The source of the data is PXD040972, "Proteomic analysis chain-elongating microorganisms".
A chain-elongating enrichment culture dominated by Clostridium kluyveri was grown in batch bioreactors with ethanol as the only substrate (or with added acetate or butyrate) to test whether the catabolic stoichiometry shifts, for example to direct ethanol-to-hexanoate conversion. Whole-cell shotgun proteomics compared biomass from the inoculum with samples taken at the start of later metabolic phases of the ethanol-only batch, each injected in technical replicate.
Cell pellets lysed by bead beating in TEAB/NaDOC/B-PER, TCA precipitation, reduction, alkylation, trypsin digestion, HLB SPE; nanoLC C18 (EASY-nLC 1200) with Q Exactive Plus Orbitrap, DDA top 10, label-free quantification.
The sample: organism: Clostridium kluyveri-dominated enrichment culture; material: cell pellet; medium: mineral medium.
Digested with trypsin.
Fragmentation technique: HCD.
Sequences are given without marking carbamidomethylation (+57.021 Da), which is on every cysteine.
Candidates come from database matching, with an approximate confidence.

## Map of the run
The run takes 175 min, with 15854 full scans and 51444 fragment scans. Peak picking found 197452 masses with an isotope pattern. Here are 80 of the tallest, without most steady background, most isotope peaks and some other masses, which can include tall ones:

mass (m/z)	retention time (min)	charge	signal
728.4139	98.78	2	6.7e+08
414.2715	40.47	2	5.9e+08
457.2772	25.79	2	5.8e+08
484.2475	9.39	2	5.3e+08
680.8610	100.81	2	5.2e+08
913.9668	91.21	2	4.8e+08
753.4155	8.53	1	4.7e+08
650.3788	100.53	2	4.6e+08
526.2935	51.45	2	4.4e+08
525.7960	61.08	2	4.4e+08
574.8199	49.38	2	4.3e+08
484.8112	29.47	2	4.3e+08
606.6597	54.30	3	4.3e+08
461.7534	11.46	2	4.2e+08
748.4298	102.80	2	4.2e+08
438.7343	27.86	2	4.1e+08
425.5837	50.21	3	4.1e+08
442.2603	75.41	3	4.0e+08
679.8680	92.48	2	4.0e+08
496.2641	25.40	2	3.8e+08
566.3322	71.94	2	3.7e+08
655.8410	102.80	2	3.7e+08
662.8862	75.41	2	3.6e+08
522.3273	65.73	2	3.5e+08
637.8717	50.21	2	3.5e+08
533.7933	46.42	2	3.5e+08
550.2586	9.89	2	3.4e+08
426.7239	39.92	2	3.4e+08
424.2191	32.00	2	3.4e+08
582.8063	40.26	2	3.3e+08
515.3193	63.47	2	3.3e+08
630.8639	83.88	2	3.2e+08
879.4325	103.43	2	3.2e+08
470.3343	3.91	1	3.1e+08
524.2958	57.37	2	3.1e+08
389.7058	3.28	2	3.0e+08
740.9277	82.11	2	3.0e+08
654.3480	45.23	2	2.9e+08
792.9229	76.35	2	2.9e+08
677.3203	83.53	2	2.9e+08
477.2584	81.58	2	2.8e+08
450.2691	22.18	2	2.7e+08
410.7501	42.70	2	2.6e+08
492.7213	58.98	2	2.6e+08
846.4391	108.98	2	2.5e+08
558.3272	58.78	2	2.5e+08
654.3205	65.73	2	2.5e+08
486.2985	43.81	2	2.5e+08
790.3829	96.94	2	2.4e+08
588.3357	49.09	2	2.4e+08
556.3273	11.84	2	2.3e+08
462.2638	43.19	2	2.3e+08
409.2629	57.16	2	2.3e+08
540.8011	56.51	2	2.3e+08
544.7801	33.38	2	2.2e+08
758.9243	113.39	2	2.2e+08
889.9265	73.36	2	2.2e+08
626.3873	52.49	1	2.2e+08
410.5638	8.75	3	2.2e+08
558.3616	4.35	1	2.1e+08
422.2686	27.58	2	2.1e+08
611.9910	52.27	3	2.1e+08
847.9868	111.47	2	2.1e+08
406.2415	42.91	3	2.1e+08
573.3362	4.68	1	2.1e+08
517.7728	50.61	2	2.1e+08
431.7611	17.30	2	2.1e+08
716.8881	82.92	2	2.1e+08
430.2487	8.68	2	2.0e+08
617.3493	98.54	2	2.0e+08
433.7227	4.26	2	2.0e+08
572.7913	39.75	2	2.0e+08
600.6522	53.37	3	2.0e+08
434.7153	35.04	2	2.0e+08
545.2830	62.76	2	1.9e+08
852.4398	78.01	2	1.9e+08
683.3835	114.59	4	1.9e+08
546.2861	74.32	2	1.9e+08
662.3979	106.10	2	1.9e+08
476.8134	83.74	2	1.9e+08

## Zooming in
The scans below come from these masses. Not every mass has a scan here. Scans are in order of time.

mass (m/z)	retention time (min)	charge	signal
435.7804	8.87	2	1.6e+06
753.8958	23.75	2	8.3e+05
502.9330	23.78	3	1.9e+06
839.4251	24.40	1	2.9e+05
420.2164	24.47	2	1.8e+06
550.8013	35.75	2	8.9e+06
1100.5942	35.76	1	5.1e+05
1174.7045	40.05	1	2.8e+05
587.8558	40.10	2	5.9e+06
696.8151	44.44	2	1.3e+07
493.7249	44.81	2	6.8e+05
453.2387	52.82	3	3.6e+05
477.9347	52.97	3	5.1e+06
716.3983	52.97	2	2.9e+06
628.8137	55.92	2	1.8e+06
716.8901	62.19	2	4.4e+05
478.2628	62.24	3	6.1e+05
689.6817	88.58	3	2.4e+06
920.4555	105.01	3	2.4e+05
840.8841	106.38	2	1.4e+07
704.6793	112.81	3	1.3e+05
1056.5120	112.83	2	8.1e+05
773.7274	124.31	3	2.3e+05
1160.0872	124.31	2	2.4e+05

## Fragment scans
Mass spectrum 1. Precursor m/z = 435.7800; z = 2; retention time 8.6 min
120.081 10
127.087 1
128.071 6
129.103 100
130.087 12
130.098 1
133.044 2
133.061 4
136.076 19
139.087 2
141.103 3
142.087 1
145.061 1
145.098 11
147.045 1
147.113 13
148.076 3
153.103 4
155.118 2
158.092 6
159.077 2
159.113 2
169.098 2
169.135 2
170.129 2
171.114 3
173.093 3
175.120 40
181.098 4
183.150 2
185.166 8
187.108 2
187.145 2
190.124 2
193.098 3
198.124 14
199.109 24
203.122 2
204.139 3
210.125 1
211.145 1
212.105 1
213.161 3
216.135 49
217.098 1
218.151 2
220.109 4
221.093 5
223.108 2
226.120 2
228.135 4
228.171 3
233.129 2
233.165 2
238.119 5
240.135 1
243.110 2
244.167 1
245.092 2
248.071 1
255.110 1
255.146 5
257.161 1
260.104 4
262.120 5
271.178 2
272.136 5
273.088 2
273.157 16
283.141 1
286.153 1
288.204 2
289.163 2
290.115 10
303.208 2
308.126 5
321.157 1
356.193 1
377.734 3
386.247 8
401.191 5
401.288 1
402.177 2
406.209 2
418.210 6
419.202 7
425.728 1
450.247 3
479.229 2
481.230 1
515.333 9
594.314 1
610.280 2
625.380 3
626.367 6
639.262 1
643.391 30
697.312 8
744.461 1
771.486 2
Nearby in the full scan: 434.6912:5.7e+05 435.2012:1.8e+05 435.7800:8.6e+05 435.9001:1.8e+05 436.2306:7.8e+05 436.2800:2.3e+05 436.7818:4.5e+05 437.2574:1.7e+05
Best hit: VKQNILR [95%]
Assigned peaks: y1 175.120, y5 643.391, y4 515.333, y6²⁺ 386.247, y5-NH3 626.367, y1-NH3 158.092, b2 228.171, y6-NH3²⁺ 377.734, y2 288.204, y6 771.486, y2-NH3 271.178, y3 401.288, b2-NH3 211.145

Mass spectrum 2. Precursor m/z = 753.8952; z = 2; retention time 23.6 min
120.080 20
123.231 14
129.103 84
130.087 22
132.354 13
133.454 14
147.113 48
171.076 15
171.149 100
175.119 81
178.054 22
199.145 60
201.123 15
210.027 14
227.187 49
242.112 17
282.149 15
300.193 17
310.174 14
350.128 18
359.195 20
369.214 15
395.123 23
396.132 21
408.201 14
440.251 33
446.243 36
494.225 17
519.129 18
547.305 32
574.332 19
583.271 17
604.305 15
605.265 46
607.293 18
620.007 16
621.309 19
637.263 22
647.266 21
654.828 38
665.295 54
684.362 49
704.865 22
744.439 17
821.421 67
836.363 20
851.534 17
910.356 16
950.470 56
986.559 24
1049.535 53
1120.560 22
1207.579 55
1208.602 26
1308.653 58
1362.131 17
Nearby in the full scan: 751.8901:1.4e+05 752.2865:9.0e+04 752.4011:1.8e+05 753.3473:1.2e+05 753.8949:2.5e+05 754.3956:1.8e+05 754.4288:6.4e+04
Best hit: VVTSAVEHHCVLR [99%]
Assigned peaks: a2 171.149, y1 175.119, y6 821.421, b2 199.145, y11 1308.653, y7 950.470, y8 1049.535, y5 684.362, y11²⁺ 654.828, b5-H2O 440.251, y4 547.305, int. VTSA 359.195, b3 300.193, y10²⁺ 604.305, b4-H2O 369.214, int. VT 201.123

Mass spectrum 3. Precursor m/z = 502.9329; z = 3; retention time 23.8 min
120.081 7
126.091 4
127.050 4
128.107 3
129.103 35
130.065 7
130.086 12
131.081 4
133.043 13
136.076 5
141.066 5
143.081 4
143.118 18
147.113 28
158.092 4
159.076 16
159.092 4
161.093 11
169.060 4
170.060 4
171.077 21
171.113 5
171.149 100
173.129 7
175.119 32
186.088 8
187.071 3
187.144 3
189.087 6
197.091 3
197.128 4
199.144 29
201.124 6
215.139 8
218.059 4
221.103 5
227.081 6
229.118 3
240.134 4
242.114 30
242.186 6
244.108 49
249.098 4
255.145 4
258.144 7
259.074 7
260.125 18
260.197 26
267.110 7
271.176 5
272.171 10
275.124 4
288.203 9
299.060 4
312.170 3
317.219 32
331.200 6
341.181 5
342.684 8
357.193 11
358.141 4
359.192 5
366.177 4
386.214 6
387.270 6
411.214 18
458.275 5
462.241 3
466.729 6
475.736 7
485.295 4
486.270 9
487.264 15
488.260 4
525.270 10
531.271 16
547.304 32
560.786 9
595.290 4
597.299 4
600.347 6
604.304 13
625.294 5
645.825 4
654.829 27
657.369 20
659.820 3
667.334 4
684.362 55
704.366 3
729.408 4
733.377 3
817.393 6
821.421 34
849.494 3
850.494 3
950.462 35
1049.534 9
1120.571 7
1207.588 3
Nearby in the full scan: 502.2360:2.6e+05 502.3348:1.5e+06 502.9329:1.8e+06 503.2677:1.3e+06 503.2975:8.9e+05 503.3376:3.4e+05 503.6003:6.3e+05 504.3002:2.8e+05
The same neutral mass as scan 2, at another charge and at about the same time. Recurring here: scan 2's y1, y4, y5, y6, y7, y8, y10²⁺ and y11²⁺.
Best hit: VVTSAVEHHCVLR [99%]
Assigned peaks: a2 171.149, y5 684.362, y7 950.462, y6 821.421, y4 547.304, y1 175.119, int. TSA-H2O 242.114, b2 199.144, y11²⁺ 654.829, int. TS-H2O 171.077, int. AV-CO 143.118, int. TSA 260.125, y6²⁺ 411.214, int. SA 159.076, immonium C(cam) 133.043, y10²⁺ 604.304, int. TS-CO 161.093, y8²⁺ 525.270, y9²⁺ 560.786, y8 1049.534, y2 288.203, y5²⁺ 342.684, int. SAV 258.144, int. VT-CO 173.129, y7²⁺ 475.736, int. EH 267.110, y9 1120.571, y3 387.270, int. TS 189.087, int. VT 201.124, y7-H2O²⁺ 466.729, int. VTSA 359.192, int. AV 171.113, y2-NH3 271.176, int. SA-H2O 141.066, int. VEH 366.177, int. SA-CO 131.081, int. EH-H2O 249.098, int. HH 275.124, int. SAV-H2O 240.134, y11-H2O²⁺ 645.825, y5-NH3 667.334, y1-NH3 158.092, int. VE 229.118, y12²⁺ 704.366

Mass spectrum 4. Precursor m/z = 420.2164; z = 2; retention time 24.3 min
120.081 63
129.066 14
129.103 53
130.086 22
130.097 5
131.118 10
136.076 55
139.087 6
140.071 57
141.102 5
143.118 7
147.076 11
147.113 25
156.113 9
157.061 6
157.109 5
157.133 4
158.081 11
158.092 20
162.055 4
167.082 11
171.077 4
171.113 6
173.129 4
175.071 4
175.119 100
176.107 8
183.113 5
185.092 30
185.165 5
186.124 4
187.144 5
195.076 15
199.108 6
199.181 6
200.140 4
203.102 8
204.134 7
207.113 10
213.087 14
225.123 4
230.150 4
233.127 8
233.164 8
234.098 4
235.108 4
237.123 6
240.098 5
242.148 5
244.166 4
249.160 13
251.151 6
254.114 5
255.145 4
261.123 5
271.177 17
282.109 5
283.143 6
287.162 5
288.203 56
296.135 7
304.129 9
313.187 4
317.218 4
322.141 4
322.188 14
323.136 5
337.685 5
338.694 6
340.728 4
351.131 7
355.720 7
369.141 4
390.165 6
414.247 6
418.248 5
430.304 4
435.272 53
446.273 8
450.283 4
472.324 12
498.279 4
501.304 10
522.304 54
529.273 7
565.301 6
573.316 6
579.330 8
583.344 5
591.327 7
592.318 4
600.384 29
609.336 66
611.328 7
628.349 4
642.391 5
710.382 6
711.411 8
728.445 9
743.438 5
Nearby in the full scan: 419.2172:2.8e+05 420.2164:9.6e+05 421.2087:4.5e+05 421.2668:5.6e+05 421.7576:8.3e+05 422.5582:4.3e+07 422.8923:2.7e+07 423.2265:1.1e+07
Best hit: ETSSFLR [98%]
Assigned peaks: y1 175.119, y5 609.336, immonium F 120.081, y2 288.203, y4 522.304, y3 435.272, y1-NH3 158.092, y2-NH3 271.177, b2-H2O 213.087, int. SSF-H2O 304.129, a2 203.102, y5-H2O 591.327, y6 710.382, y3-NH3 418.248, y1-H2O 157.109, int. SSF 322.141

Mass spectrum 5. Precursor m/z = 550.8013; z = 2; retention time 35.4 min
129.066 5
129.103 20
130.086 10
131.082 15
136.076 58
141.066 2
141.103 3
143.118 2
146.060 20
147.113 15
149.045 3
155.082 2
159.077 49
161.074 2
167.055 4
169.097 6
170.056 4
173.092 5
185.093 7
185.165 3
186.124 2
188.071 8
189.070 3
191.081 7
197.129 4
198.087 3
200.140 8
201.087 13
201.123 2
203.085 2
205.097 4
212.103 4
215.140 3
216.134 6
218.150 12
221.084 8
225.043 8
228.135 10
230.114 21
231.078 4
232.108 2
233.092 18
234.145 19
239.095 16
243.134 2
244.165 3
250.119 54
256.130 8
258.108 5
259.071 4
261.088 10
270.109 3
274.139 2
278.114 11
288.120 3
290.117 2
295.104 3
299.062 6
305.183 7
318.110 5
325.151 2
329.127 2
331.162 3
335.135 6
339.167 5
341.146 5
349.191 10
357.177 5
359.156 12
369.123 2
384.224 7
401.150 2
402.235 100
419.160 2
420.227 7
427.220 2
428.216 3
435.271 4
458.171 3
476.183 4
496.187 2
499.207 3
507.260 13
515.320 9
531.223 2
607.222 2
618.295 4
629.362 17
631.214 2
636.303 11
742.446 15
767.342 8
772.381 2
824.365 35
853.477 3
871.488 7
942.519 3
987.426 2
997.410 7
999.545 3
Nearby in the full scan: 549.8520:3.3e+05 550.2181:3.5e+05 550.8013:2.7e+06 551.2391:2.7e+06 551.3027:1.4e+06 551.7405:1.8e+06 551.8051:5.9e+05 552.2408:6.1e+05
Best hit: TGAEINIPASK [99%]
Assigned peaks: y4 402.235, b2 159.077, b3 230.114, y1-H2O 129.103, y2 234.145, y6 629.362, y1 147.113, a2 131.082, y7 742.446, b4 359.156, y1-NH3 130.086, y5 515.320, int. PAS 256.130, y8 871.488, y4-H2O 384.224, y3 305.183, y2-H2O 216.134, int. EIN-H2O 339.167, int. GAE 258.108, int. EIN 357.177, b4-H2O 341.146, b3-H2O 212.103, y9 942.519, y10 999.545, a4 331.162, int. AEIN 428.216, y8-H2O 853.477, b2-H2O 141.066
Looks chimeric with: NYGMESAMAK (2+, m/z 551.24): y2 218.150, b2 278.114, b3 335.135, y3 349.191, y4 420.227, y5 507.260, y6 636.303, y7 767.342, y8 824.365, y9 987.426

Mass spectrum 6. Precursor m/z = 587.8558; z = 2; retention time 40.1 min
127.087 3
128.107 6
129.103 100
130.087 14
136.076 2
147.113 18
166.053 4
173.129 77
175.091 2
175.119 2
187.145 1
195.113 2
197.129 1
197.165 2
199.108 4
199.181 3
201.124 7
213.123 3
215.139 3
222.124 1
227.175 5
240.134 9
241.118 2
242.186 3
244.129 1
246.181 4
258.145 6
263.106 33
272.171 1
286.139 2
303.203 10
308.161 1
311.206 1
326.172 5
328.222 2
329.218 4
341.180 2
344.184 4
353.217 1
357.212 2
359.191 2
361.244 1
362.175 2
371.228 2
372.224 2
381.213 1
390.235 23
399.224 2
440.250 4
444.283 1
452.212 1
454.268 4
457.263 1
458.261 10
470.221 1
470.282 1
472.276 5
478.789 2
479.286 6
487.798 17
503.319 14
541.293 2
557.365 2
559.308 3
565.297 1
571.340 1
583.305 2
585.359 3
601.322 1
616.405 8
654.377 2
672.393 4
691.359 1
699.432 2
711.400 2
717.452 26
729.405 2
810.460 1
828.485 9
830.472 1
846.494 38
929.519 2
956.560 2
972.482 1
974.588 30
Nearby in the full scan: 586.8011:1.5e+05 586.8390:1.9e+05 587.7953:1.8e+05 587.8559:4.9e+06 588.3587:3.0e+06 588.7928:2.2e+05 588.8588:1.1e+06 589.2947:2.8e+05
Best hit: SIKETIISGVK [99%]
Assigned peaks: y1-H2O 129.103, a2 173.129, y8 846.494, y9 974.588, y7 717.452, y4 390.235, y1 147.113, y9²⁺ 487.798, y1-NH3 130.087, y5 503.319, b4 458.261, y3 303.203, y8-H2O 828.485, int. KE-H2O 240.134, y6 616.405, b2 201.124, y9-NH3²⁺ 479.286, int. KE 258.145, int. II 227.175, int. IKET 472.276, int. ETI-H2O 326.172, b3 329.218, b6 672.393, b4-H2O 440.250, int. ETI 344.184, y2 246.181, int. II-CO 199.181, b5 559.308, int. TI 215.139, int. IK 242.186, b6-H2O 654.377, int. KET-H2O 341.180, int. ISGV 357.212, int. KET 359.191, b5-H2O 541.293, int. IKE 371.228, y9-H2O²⁺ 478.789, int. TII 328.222, y4-H2O 372.224, int. SGV 244.129, int. TI-CO 187.145, int. ETII 457.263, int. IKE-H2O 353.217, int. TI-H2O 197.129, b3-H2O 311.206

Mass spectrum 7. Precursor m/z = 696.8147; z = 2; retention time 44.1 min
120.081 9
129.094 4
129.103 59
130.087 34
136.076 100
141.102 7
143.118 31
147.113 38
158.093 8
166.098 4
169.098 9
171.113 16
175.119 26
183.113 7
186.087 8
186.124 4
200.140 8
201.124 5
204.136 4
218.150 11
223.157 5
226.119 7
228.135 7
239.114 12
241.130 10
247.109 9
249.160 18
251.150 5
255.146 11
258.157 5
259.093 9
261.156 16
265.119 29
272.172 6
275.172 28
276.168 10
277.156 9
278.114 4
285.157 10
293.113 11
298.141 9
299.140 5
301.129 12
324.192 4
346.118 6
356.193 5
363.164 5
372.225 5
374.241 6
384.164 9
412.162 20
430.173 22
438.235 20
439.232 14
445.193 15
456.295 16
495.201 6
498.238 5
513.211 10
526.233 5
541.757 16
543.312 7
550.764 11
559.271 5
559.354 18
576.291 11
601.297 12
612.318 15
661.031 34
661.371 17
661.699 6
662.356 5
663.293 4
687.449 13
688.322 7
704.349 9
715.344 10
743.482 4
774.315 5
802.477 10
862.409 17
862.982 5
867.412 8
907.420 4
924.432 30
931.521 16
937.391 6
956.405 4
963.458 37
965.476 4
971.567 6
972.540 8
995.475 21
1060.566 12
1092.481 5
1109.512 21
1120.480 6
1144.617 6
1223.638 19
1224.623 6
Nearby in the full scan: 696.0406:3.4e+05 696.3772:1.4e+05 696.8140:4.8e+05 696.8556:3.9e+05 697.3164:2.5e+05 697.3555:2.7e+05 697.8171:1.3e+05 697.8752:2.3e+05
Best hit: EYHTFNYYGAK [75%]
Assigned peaks: immonium Y 136.076, y1-H2O 129.103, y1 147.113, y8 963.458, y1-NH3 130.087, a2 265.119, y3 275.172, b3 430.173, b3-H2O 412.162, y4 438.235, y7 862.409, y9-H2O²⁺ 541.757, y5 601.297, b2 293.113, y2 218.150, y9²⁺ 550.764, y6 715.344, b4-H2O 513.211, immonium F 120.081, y2-H2O 200.140, b7-H2O 937.391, int. TFN 363.164, b6-H2O 774.315, y2-NH3 201.124, int. TFNY 526.233

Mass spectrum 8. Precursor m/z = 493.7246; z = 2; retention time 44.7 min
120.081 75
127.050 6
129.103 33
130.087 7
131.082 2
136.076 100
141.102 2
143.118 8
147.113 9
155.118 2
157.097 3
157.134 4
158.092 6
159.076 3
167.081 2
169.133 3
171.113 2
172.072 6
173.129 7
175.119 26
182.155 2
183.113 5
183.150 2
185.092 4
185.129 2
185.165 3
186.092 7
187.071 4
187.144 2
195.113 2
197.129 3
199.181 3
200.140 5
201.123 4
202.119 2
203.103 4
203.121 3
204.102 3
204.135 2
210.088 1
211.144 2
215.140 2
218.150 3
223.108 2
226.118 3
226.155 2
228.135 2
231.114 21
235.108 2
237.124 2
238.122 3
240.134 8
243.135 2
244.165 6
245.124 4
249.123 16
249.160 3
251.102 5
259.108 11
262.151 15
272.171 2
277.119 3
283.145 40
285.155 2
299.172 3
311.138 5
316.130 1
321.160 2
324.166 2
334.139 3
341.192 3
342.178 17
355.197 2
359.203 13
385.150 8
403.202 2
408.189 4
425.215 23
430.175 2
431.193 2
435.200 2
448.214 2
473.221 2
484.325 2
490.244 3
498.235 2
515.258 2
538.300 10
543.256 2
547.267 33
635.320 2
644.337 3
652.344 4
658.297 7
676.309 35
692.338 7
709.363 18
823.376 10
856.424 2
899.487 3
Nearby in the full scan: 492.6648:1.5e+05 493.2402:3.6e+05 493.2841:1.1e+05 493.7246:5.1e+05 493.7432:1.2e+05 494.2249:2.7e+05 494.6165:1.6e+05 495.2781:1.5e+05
Best hit: YFEGMPSR [99%]
Assigned peaks: immonium Y 136.076, immonium F 120.081, a2 283.145, y6 676.309, y5 547.267, y1 175.119, y3-NH3 342.178, int. FE-CO 249.123, y2 262.151, y3 359.203, int. FE-H2O 259.108, y7 823.376, y6-H2O 658.297, y1-NH3 158.092, b2 311.138, y2-NH3 245.124, int. PS 185.092, int. EG 187.071, int. FEG 334.139, y4 490.244, int. FE 277.119, int. PS-CO 157.097, int. EG-CO 159.076, y3-H2O 341.192, y4-NH3 473.221, int. PS-H2O 167.081, int. MPS 316.130

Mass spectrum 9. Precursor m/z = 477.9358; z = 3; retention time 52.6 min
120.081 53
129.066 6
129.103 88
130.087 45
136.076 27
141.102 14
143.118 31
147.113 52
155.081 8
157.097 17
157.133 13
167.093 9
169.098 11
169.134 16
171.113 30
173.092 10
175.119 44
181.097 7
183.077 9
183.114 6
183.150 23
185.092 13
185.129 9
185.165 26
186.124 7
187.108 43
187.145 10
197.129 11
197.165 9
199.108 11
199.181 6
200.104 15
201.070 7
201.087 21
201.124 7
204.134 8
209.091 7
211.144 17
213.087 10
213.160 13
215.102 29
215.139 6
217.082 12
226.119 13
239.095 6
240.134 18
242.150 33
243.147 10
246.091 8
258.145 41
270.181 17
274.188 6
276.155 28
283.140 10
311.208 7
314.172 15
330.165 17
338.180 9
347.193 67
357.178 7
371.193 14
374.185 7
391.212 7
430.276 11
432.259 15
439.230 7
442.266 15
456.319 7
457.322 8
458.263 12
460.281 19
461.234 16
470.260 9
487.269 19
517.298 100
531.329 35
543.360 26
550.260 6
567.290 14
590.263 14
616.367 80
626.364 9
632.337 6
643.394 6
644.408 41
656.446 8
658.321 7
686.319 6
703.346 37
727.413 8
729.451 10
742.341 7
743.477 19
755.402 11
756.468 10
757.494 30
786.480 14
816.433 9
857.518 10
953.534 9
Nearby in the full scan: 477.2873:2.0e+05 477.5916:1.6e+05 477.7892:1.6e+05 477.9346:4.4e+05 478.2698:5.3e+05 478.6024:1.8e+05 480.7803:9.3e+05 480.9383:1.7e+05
Best hit: MNKSELIVGIAEK [99%]
Assigned peaks: y5 517.298, y1-H2O 129.103, y6 616.367, y3 347.193, y1 147.113, y1-NH3 130.087, y2-H2O 258.145, b6 703.346, int. GIA 242.150, y2 276.155, y4 460.281, int. IVG 270.181, y3-NH3 330.165, y4-H2O 442.266, int. IAE 314.172, b5 590.263, int. GIAE 371.193, int. KSEL 458.263, y7 729.451, b7 816.433, b2 246.091, b3 374.185, b6-NH3 686.319

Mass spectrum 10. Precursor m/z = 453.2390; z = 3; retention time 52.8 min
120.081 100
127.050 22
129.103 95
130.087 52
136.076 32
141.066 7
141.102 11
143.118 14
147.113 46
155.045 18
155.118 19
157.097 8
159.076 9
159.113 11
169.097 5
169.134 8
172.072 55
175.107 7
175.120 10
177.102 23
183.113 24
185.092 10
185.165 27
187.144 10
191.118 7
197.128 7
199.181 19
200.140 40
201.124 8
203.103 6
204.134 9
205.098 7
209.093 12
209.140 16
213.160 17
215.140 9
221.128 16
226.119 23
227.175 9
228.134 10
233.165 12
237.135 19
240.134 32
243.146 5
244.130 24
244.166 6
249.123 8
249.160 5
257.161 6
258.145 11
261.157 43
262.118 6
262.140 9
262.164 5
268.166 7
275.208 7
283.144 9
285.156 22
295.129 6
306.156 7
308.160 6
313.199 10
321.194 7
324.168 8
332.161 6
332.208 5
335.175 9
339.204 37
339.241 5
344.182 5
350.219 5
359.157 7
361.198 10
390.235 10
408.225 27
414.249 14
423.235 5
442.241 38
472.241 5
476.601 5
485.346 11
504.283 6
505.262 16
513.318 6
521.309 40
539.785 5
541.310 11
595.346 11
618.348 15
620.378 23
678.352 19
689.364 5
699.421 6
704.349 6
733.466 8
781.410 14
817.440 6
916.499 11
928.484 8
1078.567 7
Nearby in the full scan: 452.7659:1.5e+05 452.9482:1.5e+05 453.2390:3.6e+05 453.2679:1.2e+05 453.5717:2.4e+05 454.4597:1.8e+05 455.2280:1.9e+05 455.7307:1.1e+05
Best hit: NLTTFYIDKDK [99%]
Assigned peaks: immonium F 120.081, y1-H2O 129.103, y1-NH3 130.087, y1 147.113, a2 200.140, immonium Y 136.076, y2-H2O 244.130, y4 505.262, y5 618.348, y6 781.410, y3 390.235, b2 228.134, y2 262.140, y7 928.484, int. DKD 359.157, b9-H2O 1078.567, int. IDKD 472.241, b9-H2O²⁺ 539.785

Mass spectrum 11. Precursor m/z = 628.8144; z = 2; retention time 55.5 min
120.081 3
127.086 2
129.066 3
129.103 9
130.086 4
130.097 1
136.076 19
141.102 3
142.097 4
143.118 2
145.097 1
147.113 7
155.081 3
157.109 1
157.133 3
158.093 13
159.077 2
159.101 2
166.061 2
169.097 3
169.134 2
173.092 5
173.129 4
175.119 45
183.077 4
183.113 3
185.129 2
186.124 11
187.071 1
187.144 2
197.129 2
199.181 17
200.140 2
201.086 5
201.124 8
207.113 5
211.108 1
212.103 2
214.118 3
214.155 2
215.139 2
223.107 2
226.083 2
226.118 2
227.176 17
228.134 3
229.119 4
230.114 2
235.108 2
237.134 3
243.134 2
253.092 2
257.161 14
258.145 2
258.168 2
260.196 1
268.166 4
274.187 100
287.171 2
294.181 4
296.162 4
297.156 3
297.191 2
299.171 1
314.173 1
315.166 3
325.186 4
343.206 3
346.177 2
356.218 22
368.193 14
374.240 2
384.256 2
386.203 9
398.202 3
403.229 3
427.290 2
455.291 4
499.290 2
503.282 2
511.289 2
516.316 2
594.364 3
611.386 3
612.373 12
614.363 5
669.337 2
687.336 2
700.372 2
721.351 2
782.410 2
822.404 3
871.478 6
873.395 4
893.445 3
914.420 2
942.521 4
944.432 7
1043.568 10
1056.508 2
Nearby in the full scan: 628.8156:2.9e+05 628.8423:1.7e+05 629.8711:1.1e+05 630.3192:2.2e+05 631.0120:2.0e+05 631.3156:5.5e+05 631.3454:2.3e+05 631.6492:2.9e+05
Best hit: LSYATSMENIK [90%]
Assigned peaks: immonium Y 136.076, y1-H2O 129.103, b2 201.124, y1 147.113, y1-NH3 130.086, a2 173.129, b2-H2O 183.113, y8 893.445, y7 822.404, y9 1056.508, b3-H2O 346.177, y4 503.282, y6 721.351, y3 374.240, y2 260.196

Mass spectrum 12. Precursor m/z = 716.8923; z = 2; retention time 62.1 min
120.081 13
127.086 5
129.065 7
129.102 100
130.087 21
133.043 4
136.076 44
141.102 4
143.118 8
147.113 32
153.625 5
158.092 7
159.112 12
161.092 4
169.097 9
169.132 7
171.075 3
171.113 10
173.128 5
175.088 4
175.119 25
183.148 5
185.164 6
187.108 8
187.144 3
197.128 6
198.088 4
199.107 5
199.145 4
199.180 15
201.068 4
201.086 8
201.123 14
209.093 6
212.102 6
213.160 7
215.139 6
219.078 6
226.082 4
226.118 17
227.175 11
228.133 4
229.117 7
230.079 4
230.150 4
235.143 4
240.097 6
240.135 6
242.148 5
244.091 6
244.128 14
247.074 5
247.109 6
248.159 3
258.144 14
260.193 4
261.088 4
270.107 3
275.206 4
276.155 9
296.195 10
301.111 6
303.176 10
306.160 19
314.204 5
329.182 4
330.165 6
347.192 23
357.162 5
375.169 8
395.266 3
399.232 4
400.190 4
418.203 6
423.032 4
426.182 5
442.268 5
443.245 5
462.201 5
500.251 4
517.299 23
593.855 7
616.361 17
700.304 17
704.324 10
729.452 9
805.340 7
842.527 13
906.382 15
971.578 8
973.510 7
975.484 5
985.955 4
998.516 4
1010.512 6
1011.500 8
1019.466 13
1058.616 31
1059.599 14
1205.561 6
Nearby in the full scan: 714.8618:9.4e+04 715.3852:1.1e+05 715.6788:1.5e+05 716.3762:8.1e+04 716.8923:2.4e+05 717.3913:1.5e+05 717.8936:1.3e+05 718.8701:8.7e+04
Against scan 9, the neutral mass is about 0.98 Da heavier. Recurring here: that scan's y1, y2, y3, y5, y6 and y7. Moved by the same mass: that scan's b2 to 247.074, b3 to 375.169, b6 to 704.324.
Best hit: MN[Deamidated]KSELIVGIAEK [98%]
Assigned peaks: y1-H2O 129.102, y1 147.113, y10 1058.616, y3 347.192, y5 517.299, y1-NH3 130.087, y6 616.361, y2-H2O 258.144, y8 842.527, b6 704.324, y2 276.155, y7 729.452, b3 375.169, y9 971.578, y11²⁺ 593.855, b9 973.510, y3-NH3 330.165, a2 219.078, int. GIA 242.148, b3-H2O 357.162, y4-H2O 442.268, y4-NH3 443.245, b4 462.201, b2 247.074, y3-H2O 329.182

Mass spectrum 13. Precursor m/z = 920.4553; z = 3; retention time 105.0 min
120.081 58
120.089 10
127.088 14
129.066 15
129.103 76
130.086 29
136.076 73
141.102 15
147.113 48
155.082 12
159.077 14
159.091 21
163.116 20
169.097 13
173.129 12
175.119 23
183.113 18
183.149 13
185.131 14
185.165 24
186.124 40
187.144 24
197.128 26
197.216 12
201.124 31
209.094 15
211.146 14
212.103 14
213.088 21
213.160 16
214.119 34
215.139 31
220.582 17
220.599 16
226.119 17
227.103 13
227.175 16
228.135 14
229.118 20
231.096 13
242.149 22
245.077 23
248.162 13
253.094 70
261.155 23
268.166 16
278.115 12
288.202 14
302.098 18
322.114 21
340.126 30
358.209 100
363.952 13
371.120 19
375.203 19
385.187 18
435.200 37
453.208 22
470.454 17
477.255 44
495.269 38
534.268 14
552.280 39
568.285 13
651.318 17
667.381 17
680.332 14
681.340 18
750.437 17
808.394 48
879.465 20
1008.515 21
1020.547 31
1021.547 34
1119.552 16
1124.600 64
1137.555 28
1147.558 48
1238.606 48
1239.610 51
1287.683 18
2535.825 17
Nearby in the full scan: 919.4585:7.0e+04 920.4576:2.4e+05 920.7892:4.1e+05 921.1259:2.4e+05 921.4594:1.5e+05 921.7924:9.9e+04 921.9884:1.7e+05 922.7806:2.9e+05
Best hit: DHSLVQQLVDEGSITEEEAAIHPNK [99%]
Assigned peaks: y3 358.209, y1-H2O 129.103, b2 253.094, y11 M+1 1239.610, y1 147.113, y11 1238.606, b7 808.394, y4-H2O 477.255, b5 552.280, y4 495.269, b4-H2O 435.200, b9 M+1 1021.547, b9 1020.547, b3 340.126, y1-NH3 130.086, y10 1137.555, y2 261.155, b4 453.208, y9 1008.515, b3-H2O 322.114, y8 879.465, int. DEG 302.098, y7 750.437, y10-H2O 1119.552, b5-H2O 534.268, b6 680.332, b10²⁺ 568.285

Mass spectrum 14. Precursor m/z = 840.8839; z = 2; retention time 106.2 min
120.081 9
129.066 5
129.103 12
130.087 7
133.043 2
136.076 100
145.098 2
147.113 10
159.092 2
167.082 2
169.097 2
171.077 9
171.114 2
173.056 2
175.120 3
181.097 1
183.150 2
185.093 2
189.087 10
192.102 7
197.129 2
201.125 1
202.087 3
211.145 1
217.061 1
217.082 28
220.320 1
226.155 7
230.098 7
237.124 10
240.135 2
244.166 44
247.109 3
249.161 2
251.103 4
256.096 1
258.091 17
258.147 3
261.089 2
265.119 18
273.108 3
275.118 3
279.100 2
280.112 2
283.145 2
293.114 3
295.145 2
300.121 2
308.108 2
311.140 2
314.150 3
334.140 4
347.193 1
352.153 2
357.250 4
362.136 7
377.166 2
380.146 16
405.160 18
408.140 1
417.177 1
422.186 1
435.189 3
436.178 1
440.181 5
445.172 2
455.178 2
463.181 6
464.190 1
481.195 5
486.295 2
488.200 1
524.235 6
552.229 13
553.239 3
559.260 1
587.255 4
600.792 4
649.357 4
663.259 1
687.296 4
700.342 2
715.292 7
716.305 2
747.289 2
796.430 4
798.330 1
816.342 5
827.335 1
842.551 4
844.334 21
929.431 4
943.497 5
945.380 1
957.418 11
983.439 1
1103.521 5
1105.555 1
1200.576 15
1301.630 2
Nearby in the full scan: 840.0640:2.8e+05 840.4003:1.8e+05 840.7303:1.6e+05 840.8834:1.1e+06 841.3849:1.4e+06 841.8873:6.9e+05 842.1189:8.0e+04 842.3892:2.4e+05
Best hit: TDYTPCFFYEIPK [99%]
Assigned peaks: immonium Y 136.076, y2 244.166, b2 217.082, int. PCFFYE 844.334, int. YT 265.119, int. PCF 405.160, int. PC 258.091, b3 380.146, y9 1200.576, int. PCFF 552.229, y1-H2O 129.103, int. YT-CO 237.124, a2 189.087, y1 147.113, immonium F 120.081, y2-H2O 226.155, int. PC-CO 230.098, int. PCFFY 715.292, b3-H2O 362.136, y1-NH3 130.087, b4-H2O 463.181, int. FYE 440.181, y8 1103.521, b4 481.195, y7 943.497, int. FFYE 587.255, y5 649.357, y9²⁺ 600.792, int. DY-CO 251.103, y3 357.250, y6 796.430, int. YE 293.114, int. YT-H2O 247.109, int. CFF 455.178, y4 486.295, int. DY 279.100, y10 1301.630, immonium C(cam) 133.043, int. FY 311.140, int. CF 308.108, int. FY-CO 283.145, a3 352.153, int. CF-CO 280.112, int. FF 295.145, int. IP-CO 183.150, int. IP 211.145

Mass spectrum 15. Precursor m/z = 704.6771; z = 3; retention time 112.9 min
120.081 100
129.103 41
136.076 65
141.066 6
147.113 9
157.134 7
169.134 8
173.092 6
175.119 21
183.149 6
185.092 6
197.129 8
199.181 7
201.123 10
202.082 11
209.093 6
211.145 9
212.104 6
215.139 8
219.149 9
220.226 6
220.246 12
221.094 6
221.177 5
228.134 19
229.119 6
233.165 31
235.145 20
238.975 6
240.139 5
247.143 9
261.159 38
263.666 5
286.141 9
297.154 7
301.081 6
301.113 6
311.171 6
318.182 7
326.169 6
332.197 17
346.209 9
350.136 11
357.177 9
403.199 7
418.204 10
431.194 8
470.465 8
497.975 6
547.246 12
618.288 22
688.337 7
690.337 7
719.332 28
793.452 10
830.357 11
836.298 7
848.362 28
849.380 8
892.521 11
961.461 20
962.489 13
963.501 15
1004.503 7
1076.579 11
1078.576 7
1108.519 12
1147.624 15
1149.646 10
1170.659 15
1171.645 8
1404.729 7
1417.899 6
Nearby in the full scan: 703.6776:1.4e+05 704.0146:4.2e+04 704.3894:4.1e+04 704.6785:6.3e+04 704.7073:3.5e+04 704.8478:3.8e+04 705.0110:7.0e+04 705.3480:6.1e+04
Best hit: EGYVQISNIFLETAENER [99%]
Assigned peaks: immonium F 120.081, immonium Y 136.076, y7 848.362, y6 719.332, y5 618.288, y1 175.119, y8 961.461, y16²⁺ 963.501, y4 547.246, y9 1108.519, b3 350.136, y7-H2O 830.357, y3 418.204, b4-H2O 431.194, b6 690.337, b9 1004.503

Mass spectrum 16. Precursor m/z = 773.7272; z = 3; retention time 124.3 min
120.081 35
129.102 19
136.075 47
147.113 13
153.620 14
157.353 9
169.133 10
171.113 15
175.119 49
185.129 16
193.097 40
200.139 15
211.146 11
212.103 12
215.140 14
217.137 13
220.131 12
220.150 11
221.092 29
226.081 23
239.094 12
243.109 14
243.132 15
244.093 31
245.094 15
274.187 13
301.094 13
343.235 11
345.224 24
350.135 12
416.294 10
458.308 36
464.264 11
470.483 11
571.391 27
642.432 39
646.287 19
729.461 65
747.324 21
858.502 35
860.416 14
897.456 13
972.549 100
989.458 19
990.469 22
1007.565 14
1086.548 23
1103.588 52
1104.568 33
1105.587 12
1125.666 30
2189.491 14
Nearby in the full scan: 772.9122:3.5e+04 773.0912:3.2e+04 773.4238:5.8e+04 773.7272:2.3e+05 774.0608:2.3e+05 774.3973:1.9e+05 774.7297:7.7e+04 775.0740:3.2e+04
Best hit: TPGFTGADLENLMNESALLAVR [99%]
Assigned peaks: y9 972.549, y7 729.461, y10 1103.588, y1 175.119, y6 642.432, y4 458.308, immonium F 120.081, y8 858.502, int. EN 244.093, y5 571.391, y3 345.224, int. EN-H2O 226.081, b10 M+1 990.469, b8 747.324, b10 989.458, int. AL 185.129, int. LE 243.132, a2 171.113, b9 860.416, int. LE-CO 215.140, y2 274.187

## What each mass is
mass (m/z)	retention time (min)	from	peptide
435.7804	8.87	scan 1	VKQNILR
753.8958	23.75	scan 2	VVTSAVEHHCVLR
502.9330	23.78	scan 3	VVTSAVEHHCVLR
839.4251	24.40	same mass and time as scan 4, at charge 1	ETSSFLR
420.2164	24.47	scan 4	ETSSFLR
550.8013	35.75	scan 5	TGAEINIPASK
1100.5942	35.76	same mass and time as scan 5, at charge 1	TGAEINIPASK
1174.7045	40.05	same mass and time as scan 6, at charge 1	SIKETIISGVK
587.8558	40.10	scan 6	SIKETIISGVK
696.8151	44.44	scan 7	EYHTFNYYGAK (uncertain)
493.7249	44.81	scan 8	YFEGMPSR
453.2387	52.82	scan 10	NLTTFYIDKDK
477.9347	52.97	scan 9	MNKSELIVGIAEK
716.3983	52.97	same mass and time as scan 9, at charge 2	MNKSELIVGIAEK
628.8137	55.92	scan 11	LSYATSMENIK
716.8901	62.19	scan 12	MN[Deamidated]KSELIVGIAEK
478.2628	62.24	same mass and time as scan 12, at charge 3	MN[Deamidated]KSELIVGIAEK
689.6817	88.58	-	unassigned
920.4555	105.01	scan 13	DHSLVQQLVDEGSITEEEAAIHPNK
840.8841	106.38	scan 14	TDYTPCFFYEIPK
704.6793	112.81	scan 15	EGYVQISNIFLETAENER
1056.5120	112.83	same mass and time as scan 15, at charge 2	EGYVQISNIFLETAENER
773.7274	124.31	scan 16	TPGFTGADLENLMNESALLAVR
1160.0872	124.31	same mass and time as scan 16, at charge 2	TPGFTGADLENLMNESALLAVR